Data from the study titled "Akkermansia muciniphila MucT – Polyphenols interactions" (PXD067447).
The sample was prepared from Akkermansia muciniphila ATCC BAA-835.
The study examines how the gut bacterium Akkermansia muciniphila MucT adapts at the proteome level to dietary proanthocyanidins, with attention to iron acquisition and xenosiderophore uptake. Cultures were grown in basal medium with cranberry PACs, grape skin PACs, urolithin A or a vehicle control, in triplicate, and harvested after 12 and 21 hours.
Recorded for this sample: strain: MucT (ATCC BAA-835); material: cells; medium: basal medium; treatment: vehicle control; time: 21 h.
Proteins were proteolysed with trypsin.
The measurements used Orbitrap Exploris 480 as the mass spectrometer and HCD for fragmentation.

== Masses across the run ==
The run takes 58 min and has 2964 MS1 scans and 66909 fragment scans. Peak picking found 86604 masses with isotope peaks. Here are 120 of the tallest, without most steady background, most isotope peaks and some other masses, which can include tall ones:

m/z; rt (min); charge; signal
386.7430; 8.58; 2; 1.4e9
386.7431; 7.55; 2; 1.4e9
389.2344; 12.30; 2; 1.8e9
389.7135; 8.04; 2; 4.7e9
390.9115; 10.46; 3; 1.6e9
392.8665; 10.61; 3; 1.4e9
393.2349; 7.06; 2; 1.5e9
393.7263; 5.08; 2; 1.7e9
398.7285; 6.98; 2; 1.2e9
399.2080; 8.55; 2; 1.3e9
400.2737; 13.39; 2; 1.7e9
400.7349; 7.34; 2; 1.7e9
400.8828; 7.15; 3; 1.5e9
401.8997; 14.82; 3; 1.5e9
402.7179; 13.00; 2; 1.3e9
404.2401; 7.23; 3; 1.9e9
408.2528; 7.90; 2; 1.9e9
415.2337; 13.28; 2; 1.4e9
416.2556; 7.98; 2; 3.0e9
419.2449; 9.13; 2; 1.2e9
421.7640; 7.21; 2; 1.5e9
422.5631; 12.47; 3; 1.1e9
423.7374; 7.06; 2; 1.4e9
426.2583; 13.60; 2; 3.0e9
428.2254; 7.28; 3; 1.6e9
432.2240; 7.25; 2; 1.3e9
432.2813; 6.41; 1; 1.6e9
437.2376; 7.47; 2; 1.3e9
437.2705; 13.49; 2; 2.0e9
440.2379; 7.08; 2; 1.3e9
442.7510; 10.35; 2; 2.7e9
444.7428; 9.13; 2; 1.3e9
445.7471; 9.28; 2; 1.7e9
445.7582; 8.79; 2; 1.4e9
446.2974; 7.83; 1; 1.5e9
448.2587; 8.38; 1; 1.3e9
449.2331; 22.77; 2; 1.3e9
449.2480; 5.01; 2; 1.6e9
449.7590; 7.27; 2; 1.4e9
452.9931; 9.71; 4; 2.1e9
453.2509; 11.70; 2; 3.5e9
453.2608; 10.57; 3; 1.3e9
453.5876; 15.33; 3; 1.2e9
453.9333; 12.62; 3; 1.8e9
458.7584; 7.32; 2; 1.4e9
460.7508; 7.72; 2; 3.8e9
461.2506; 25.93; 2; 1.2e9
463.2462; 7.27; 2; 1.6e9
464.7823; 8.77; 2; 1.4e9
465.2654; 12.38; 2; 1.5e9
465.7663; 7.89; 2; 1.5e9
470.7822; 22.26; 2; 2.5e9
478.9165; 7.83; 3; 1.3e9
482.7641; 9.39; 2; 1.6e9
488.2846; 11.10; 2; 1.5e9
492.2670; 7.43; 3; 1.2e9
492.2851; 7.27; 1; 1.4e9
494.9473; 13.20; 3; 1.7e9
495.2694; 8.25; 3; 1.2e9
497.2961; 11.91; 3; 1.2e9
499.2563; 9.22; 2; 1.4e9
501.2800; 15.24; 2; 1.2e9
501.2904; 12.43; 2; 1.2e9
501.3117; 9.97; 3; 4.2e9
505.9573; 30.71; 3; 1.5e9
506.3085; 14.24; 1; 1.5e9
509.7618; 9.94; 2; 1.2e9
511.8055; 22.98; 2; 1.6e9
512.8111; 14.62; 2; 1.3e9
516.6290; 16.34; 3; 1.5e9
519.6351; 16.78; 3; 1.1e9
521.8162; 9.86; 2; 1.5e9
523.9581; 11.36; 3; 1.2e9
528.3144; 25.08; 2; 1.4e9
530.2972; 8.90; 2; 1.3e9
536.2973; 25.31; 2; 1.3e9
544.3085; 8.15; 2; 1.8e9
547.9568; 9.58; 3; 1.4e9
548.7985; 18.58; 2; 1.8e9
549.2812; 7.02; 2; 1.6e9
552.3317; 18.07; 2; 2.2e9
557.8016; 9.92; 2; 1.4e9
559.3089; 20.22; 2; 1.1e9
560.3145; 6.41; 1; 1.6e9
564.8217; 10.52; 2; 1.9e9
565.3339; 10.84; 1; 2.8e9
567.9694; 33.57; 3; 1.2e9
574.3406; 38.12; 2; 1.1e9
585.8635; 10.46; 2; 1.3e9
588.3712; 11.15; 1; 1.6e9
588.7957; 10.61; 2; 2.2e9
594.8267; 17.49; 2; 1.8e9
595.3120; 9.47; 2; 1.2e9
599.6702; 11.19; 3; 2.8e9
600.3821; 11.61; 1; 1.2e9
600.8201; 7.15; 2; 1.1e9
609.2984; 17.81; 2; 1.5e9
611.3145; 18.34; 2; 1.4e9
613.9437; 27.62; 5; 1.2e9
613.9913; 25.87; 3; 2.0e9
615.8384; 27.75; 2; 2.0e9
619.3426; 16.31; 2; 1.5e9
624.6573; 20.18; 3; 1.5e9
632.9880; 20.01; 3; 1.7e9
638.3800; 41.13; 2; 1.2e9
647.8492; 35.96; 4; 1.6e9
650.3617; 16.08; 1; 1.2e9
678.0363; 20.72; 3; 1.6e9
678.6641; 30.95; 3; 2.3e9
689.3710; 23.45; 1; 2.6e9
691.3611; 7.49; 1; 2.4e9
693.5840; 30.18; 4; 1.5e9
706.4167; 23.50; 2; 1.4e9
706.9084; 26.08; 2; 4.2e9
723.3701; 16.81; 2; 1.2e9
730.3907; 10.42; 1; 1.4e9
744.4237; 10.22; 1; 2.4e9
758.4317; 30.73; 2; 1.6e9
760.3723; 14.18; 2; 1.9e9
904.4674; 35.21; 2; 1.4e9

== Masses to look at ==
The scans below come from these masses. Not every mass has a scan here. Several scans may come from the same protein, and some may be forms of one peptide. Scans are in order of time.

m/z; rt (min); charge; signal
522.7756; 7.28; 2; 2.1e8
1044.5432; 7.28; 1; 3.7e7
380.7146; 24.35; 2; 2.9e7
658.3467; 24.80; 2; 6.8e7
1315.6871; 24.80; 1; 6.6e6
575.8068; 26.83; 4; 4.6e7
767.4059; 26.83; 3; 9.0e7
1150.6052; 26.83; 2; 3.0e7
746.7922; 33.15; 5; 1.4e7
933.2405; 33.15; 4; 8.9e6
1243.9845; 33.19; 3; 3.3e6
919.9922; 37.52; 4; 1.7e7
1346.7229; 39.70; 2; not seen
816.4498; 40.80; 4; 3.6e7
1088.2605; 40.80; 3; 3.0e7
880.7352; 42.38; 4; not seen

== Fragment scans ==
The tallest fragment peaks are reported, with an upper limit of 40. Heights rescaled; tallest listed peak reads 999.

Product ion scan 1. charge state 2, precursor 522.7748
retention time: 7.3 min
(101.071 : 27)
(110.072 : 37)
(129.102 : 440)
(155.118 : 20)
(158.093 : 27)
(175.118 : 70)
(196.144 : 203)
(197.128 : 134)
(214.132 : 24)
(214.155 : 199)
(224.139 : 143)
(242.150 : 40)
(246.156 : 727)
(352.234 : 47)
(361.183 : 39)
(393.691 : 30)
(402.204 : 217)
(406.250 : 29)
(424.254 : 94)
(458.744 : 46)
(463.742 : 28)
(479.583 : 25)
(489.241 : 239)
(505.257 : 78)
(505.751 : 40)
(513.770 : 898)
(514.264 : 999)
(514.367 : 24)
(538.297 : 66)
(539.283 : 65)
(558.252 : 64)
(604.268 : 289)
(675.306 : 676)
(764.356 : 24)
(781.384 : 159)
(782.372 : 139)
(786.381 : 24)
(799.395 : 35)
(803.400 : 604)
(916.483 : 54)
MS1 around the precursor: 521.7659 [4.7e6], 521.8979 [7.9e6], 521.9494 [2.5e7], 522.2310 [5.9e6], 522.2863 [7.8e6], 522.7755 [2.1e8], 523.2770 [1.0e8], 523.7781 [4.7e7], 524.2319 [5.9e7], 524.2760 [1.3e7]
Peak assignments: {"175.118": "y1", "246.156": "y2", "361.183": "y3", "489.241": "y4", "604.268": "y5", "675.306": "y6", "803.400": "y7", "402.204": "y7^2", "916.483": "y8", "458.744": "y8^2", "242.150": "b2", "799.395": "b7", "158.093": "y1-NH3", "786.381": "y7-NH3", "393.691": "y7-NH3^2", "224.139": "b2-H2O", "352.234": "b3-H2O", "424.254": "b4-NH3", "538.297": "b5-H2O", "539.283": "b5-NH3", "781.384": "b7-H2O", "782.372": "b7-NH3", "101.071": "a1", "214.155": "a2", "513.770": "prec-H2O^2", "514.264": "prec-NH3^2"}
Possible sequences: {"QLKADQDAR": "99%"}
From: Uncharacterized protein (Amuc_1229, B2URG9)

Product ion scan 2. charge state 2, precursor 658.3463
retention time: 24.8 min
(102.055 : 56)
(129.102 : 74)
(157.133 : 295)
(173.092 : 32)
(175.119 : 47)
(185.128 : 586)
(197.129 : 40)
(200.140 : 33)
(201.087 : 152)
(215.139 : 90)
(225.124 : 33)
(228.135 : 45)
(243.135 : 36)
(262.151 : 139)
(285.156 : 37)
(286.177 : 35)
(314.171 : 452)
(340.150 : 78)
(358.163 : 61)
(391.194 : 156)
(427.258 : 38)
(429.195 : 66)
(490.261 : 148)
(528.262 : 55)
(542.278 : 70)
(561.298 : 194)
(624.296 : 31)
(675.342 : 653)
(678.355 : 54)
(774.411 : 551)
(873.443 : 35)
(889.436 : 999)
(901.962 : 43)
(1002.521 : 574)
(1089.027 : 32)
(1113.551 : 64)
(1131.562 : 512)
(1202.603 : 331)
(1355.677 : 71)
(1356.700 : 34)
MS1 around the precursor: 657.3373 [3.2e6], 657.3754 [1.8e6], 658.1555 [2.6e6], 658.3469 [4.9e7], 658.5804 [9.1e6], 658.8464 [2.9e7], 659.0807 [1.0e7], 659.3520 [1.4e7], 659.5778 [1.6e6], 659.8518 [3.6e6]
Peak assignments: {"175.119": "y1", "262.151": "y2", "391.194": "y3", "490.261": "y4", "561.298": "y5", "675.342": "y6", "774.411": "y7", "889.436": "y8", "1002.521": "y9", "1131.562": "y10", "1202.603": "y11", "185.128": "b2", "314.171": "b3", "427.258": "b4", "542.278": "b5", "1113.551": "y10-H2O", "157.133": "a2", "286.177": "a3", "173.092": "int(AE-CO)", "201.087": "int(AE)", "215.139": "int(EL-CO)", "225.124": "int(EL-H2O)", "243.135": "int(EL)", "285.156": "int(VNA)", "340.150": "int(ELD-H2O)", "358.163": "int(ELD)", "429.195": "int(AELD)", "102.055": "imm(E)"}
Possible sequences: {"IAELDVNAVESR": "99%"}
From: Uncharacterized protein (Amuc_1229, B2URG9)

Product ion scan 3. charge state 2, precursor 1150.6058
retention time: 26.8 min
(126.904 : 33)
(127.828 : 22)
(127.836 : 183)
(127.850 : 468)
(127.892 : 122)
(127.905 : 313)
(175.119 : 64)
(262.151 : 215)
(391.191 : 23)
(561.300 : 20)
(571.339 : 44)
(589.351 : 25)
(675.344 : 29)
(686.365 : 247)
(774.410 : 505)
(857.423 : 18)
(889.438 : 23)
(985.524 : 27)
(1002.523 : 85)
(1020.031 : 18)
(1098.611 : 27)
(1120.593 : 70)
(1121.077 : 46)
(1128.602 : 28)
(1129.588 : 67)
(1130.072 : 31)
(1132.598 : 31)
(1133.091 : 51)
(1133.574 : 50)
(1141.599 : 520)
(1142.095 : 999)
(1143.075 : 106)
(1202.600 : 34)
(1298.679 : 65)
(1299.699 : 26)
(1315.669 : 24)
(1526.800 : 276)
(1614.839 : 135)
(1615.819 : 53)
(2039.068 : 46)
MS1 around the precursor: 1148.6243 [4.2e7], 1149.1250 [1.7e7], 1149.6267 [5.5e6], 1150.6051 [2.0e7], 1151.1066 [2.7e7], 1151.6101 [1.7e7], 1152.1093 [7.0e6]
Against scan 2, the neutral mass is about 984.52 Da heavier. The peaks in common include scan 2's y2, y3, y5, y6, y7, y8, y9 and y11. Shifted by that mass: scan 2's b3 to 1298.679 (b12 here), b5 to 1526.800 (b14 here).
Peak assignments: {"175.119": "y1", "262.151": "y2", "391.191": "y3", "561.300": "y5", "675.344": "y6", "774.410": "y7", "889.438": "y8", "1002.523": "y9", "1202.600": "y11", "1614.839": "y15", "571.339": "b5", "686.365": "b6", "857.423": "b8", "985.524": "b9", "1098.611": "b10", "1298.679": "b12", "1526.800": "b14", "2039.068": "b19", "1020.031": "b19^2", "1141.599": "prec-H2O^2", "1142.095": "prec-NH3^2"}
Possible sequences: {"LAVMRDGNKIAELDVNAVESR": "99%"}
From: Uncharacterized protein (Amuc_1229, B2URG9)

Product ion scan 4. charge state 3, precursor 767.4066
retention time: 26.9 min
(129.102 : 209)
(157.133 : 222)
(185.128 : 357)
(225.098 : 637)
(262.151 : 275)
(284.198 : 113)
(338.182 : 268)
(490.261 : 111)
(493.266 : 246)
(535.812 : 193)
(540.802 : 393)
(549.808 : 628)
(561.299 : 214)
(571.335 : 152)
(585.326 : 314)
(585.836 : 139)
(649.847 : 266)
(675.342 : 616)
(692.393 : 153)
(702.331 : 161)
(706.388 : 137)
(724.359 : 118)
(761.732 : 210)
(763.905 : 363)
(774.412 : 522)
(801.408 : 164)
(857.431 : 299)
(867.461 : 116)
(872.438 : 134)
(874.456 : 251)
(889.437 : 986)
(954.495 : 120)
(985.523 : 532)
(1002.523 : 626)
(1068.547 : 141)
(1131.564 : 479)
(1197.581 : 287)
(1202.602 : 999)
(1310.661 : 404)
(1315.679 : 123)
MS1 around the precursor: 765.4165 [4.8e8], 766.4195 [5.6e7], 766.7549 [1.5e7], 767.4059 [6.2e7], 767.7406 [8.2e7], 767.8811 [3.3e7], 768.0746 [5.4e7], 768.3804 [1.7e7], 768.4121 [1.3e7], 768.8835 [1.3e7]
The same neutral mass as scan 3, in a different charge state and at about the same time. Recurring here: scan 3's b9, y2, y5, y6, y7, y8, y9 and y11.
Peak assignments: {"262.151": "y2", "490.261": "y4", "561.299": "y5", "675.342": "y6", "774.412": "y7", "889.437": "y8", "1002.523": "y9", "1131.564": "y10", "1202.602": "y11", "1315.679": "y12", "185.128": "b2", "284.198": "b3", "571.335": "b5", "857.431": "b8", "985.523": "b9", "493.266": "b9^2", "549.808": "b10^2", "585.326": "b11^2", "649.847": "b12^2", "706.388": "b13^2", "763.905": "b14^2", "540.802": "b10-H2O^2", "157.133": "a2", "761.732": "prec-NH3^3"}
Possible sequences: {"LAVMRDGNKIAELDVNAVESR": "99%"}
From: Uncharacterized protein (Amuc_1229, B2URG9)

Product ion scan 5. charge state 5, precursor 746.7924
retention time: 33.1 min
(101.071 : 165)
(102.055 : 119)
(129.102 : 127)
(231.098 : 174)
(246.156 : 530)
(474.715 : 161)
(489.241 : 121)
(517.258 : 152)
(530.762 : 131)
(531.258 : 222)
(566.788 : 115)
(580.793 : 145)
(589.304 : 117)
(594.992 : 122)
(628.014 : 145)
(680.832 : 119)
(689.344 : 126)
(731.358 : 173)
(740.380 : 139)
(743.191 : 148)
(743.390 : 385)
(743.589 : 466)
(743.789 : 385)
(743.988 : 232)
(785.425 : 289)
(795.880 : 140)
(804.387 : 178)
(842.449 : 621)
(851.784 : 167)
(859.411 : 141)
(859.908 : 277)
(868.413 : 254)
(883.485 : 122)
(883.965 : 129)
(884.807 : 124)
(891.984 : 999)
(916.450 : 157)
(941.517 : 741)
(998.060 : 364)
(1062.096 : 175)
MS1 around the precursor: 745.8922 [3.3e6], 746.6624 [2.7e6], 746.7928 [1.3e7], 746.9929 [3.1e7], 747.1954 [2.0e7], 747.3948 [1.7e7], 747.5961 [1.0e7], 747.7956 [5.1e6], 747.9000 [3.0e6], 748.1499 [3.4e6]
Peak assignments: {"246.156": "y2", "489.241": "y4", "785.425": "y14^2", "842.449": "y15^2", "891.984": "y16^2", "594.992": "y16^3", "941.517": "y17^2", "628.014": "y17^3", "998.060": "y18^2", "1062.096": "y19^2", "851.784": "y23^3", "884.807": "y24^3", "589.304": "b11^2", "689.344": "b13^2", "804.387": "b15^2", "868.413": "b16^2", "474.715": "b9-NH3^2", "530.762": "b10-H2O^2", "531.258": "b10-NH3^2", "580.793": "b11-NH3^2", "680.832": "b13-NH3^2", "731.358": "b14-NH3^2", "795.880": "b15-NH3^2", "859.411": "b16-H2O^2", "859.908": "b16-NH3^2", "916.450": "b17-NH3^2", "101.071": "a1", "743.191": "prec-H2O^5", "743.390": "prec-NH3^5", "231.098": "int(ET)", "102.055": "imm(E)", "743.589": "prec-NH3^5 13C", "743.789": "prec-NH3^5 13C2", "743.988": "prec-NH3^5 13C3"}
Possible sequences: {"QAEQGKHDAIVAETEQLVVNNAALRQLKADQDAR": "90%"}
From: Uncharacterized protein (Amuc_1229, B2URG9)

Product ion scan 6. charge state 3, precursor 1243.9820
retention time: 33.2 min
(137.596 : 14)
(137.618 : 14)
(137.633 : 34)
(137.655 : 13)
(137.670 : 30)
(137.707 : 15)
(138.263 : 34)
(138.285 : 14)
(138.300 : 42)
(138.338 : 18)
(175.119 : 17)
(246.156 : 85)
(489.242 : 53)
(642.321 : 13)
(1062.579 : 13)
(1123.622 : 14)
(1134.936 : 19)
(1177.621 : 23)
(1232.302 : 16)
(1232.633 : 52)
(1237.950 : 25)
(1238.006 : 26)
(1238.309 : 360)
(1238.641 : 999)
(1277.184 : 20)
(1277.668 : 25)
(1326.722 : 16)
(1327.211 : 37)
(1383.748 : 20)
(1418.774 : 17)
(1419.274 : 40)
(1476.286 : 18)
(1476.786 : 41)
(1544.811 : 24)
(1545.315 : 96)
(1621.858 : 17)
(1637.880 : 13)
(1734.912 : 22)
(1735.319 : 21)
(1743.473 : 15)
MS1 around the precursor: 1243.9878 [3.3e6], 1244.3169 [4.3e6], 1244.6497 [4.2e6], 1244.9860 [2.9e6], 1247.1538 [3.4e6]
Compared with scan 1, this peptide measures about 2685.39 Da heavier. Shared peaks include scan 1's y1, y2 and y4.
Peak assignments: {"175.119": "y1", "246.156": "y2", "489.242": "y4", "1277.184": "y23^2", "1326.722": "y24^2", "1418.774": "y26^2", "1476.286": "y27^2", "1544.811": "y28^2", "1177.621": "y32^3", "642.321": "b6", "1238.309": "prec-NH3^3", "1238.641": "prec-NH3^3 13C", "1419.274": "y26^2 13C", "1476.786": "y27^2 13C"}
Possible sequences: {"QAEQGKHDAIVAETEQLVVNNAALRQLKADQDAR": "60%"}
From: Uncharacterized protein (Amuc_1229, B2URG9), if the peptide is right

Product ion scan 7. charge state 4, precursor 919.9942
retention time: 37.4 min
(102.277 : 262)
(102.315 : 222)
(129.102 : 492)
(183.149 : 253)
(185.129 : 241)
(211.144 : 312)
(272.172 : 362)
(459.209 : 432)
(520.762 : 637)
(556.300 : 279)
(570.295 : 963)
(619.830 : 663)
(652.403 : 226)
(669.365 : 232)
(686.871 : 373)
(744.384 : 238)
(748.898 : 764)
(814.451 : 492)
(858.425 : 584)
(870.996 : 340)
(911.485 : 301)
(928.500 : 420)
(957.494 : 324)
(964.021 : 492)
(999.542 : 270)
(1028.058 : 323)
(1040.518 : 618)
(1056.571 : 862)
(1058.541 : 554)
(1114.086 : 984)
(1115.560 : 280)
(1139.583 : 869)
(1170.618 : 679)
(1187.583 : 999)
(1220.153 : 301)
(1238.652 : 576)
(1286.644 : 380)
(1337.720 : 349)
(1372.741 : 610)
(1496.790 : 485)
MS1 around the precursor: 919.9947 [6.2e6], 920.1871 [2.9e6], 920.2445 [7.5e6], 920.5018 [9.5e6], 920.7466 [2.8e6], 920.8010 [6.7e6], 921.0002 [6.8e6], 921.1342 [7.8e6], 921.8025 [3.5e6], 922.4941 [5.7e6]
Peak assignments: {"1372.741": "y13", "686.871": "y13^2", "814.451": "y16^2", "870.996": "y17^2", "928.500": "y18^2", "964.021": "y19^2", "999.542": "y20^2", "1028.058": "y21^2", "1056.571": "y22^2", "1114.086": "y23^2", "1170.618": "y24^2", "1220.153": "y25^2", "1040.518": "b9", "520.762": "b9^2", "1139.583": "b10", "570.295": "b10^2", "1238.652": "b11", "619.830": "b11^2", "1337.720": "b12", "669.365": "b12^2", "911.485": "b18^2", "129.102": "y1-H2O", "185.129": "int(LA)"}
Possible sequences: {"VSQVIHDFNVVVIDGGAADLGVVPGSKLAVMRDGNK": "90%"}
From: Uncharacterized protein (Amuc_1229, B2URG9)

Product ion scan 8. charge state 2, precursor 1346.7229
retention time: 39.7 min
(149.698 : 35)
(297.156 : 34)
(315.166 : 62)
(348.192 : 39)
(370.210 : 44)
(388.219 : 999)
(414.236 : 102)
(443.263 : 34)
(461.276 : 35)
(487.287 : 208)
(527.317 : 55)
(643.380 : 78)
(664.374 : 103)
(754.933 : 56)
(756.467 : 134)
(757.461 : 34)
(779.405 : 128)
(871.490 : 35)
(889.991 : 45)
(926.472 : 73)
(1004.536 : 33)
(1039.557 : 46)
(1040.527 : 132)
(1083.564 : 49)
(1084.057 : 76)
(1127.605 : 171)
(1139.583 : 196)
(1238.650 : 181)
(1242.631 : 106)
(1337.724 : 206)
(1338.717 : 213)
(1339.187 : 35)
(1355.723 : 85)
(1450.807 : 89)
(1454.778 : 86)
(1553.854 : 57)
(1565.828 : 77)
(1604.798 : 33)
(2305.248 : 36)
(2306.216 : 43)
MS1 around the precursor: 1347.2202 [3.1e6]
Relative to scan 7, this peptide measures about 984.52 Da lighter. Shared peaks include that scan's b9, b10, b11 and b12. Moved by the same mass: scan 7's y13 to 388.219 (y4 here).
Peak assignments: {"388.219": "y4", "487.287": "y5", "643.380": "y7", "756.467": "y8", "871.490": "y9", "1127.605": "y13", "1242.631": "y14", "1355.723": "y15", "1454.778": "y16", "1553.854": "y17", "1083.564": "y22^2", "315.166": "b3", "414.236": "b4", "527.317": "b5", "664.374": "b6", "779.405": "b7", "926.472": "b8", "1040.527": "b9", "1139.583": "b10", "1238.650": "b11", "1337.724": "b12", "1450.807": "b13", "1565.828": "b14", "2305.248": "b23", "370.210": "y4-H2O", "297.156": "b3-H2O", "1084.057": "y22^2 13C", "1338.717": "b12 13C"}
Possible sequences: {"VSQVIHDFNVVVIDGGAADLGVVPGSK": "99%"}
From: Uncharacterized protein (Amuc_1229, B2URG9)

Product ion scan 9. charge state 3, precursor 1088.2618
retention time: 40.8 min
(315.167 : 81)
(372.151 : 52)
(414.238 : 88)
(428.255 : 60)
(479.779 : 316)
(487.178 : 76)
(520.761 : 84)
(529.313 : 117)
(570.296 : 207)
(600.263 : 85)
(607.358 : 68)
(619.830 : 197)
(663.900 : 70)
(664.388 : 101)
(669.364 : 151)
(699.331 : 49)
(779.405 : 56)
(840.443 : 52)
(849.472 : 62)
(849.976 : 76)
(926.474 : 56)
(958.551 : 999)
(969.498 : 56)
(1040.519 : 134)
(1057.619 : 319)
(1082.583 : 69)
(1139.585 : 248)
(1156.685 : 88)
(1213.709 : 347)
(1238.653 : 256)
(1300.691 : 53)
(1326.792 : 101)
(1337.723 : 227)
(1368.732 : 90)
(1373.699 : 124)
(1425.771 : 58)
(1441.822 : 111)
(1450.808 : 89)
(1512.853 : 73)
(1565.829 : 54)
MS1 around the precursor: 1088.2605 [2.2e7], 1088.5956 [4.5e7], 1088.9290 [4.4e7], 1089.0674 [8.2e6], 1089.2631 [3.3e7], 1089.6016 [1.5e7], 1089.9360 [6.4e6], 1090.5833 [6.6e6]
Relative to scan 7, this peptide measures about 414.18 Da lighter. The peaks in common include scan 7's b9, b9^2, b10, b10^2, b11, b11^2, b12 and b12^2. Shifted by that mass, divided by the ion's charge: that scan's y13 to 958.551 (y9 here), y13^2 to 479.779 (y9^2 here), y16^2 to 607.358 (y12^2 here), y17^2 to 663.900 (y13^2 here), y22^2 to 849.472 (y18^2 here).
Peak assignments: {"958.551": "y9", "479.779": "y9^2", "1057.619": "y10", "529.313": "y10^2", "1156.685": "y11", "1213.709": "y12", "607.358": "y12^2", "1326.792": "y13", "663.900": "y13^2", "1441.822": "y14", "1512.853": "y15", "849.472": "y18^2", "1368.732": "y27^2", "315.167": "b3", "414.238": "b4", "779.405": "b7", "926.474": "b8", "1040.519": "b9", "520.761": "b9^2", "1139.585": "b10", "570.296": "b10^2", "1238.653": "b11", "619.830": "b11^2", "1337.723": "b12", "669.364": "b12^2", "1450.808": "b13", "1565.829": "b14", "840.443": "b16^2", "1082.583": "prec-NH3^3", "849.976": "y18^2 13C"}
Possible sequences: {"VSQVIHDFNVVVIDGGAADLGVVPGSKLAVMR": "99%"}
From: Uncharacterized protein (Amuc_1229, B2URG9)

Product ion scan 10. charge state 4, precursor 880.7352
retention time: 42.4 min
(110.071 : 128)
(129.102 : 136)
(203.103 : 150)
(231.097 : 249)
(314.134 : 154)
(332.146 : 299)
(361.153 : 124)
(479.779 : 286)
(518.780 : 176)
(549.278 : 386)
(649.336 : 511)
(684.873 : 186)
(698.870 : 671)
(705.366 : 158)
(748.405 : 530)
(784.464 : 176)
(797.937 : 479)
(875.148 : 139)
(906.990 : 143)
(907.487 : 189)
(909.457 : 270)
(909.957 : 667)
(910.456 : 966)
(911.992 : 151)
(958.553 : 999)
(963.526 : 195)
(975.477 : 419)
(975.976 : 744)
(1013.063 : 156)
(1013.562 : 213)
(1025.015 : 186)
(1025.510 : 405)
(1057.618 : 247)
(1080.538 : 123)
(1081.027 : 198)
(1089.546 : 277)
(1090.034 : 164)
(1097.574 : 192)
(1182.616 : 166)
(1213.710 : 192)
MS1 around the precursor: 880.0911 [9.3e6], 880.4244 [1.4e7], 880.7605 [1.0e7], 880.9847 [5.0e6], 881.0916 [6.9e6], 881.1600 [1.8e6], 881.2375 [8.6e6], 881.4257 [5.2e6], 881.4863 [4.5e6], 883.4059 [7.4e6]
Relative to scan 9, the neutral mass is about 257.15 Da heavier. The peaks in common include scan 9's y9, y9^2, y10 and y12. Moved by the same mass, divided by the ion's charge: that scan's b9^2 to 649.336 (b11^2 here), b10^2 to 698.870 (b12^2 here), b11^2 to 748.405 (b13^2 here), b12^2 to 797.937 (b14^2 here).
Peak assignments: {"958.553": "y9", "479.779": "y9^2", "1057.618": "y10", "1213.710": "y12", "906.990": "y19^2", "963.526": "y20^2", "1013.063": "y21^2", "784.464": "b7", "518.780": "b9^2", "649.336": "b11^2", "698.870": "b12^2", "748.405": "b13^2", "797.937": "b14^2", "911.992": "b16^2", "1097.574": "b21^2", "1182.616": "b23^2", "110.071": "imm(H)", "907.487": "y19^2 13C", "1013.562": "y21^2 13C"}
Possible sequences: {"TRVSQVIHDFNVVVIDGGAADLGVVPGSKLAVMR": "90%"}
From: Uncharacterized protein (Amuc_1229, B2URG9)

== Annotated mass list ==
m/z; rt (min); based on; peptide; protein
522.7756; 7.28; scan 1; QLKADQDAR; Uncharacterized protein (B2URG9)
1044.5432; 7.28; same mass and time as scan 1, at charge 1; QLKADQDAR; Uncharacterized protein (B2URG9)
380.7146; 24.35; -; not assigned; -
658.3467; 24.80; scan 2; IAELDVNAVESR; Uncharacterized protein (B2URG9)
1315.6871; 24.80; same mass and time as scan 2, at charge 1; IAELDVNAVESR; Uncharacterized protein (B2URG9)
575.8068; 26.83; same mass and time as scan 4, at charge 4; LAVMRDGNKIAELDVNAVESR; Uncharacterized protein (B2URG9)
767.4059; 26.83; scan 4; LAVMRDGNKIAELDVNAVESR; Uncharacterized protein (B2URG9)
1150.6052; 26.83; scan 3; LAVMRDGNKIAELDVNAVESR; Uncharacterized protein (B2URG9)
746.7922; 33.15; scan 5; QAEQGKHDAIVAETEQLVVNNAALRQLKADQDAR; Uncharacterized protein (B2URG9)
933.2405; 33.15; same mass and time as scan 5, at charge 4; QAEQGKHDAIVAETEQLVVNNAALRQLKADQDAR; Uncharacterized protein (B2URG9)
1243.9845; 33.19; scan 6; QAEQGKHDAIVAETEQLVVNNAALRQLKADQDAR (uncertain); Uncharacterized protein (B2URG9), if the peptide is right
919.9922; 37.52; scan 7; VSQVIHDFNVVVIDGGAADLGVVPGSKLAVMRDGNK; Uncharacterized protein (B2URG9)
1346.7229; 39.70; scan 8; VSQVIHDFNVVVIDGGAADLGVVPGSK; Uncharacterized protein (B2URG9)
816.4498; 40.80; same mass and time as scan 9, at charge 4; VSQVIHDFNVVVIDGGAADLGVVPGSKLAVMR; Uncharacterized protein (B2URG9)
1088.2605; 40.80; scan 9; VSQVIHDFNVVVIDGGAADLGVVPGSKLAVMR; Uncharacterized protein (B2URG9)
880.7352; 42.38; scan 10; TRVSQVIHDFNVVVIDGGAADLGVVPGSKLAVMR; Uncharacterized protein (B2URG9)

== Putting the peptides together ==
- Scans 1, 2, 3, 4, 5, 7, 8, 9 and 10: 8 peptides of Uncharacterized protein (Amuc_1229, B2URG9). These scans cover residues 140-173 and 181-230 of its 258 residues. Scan 6 may belong here too.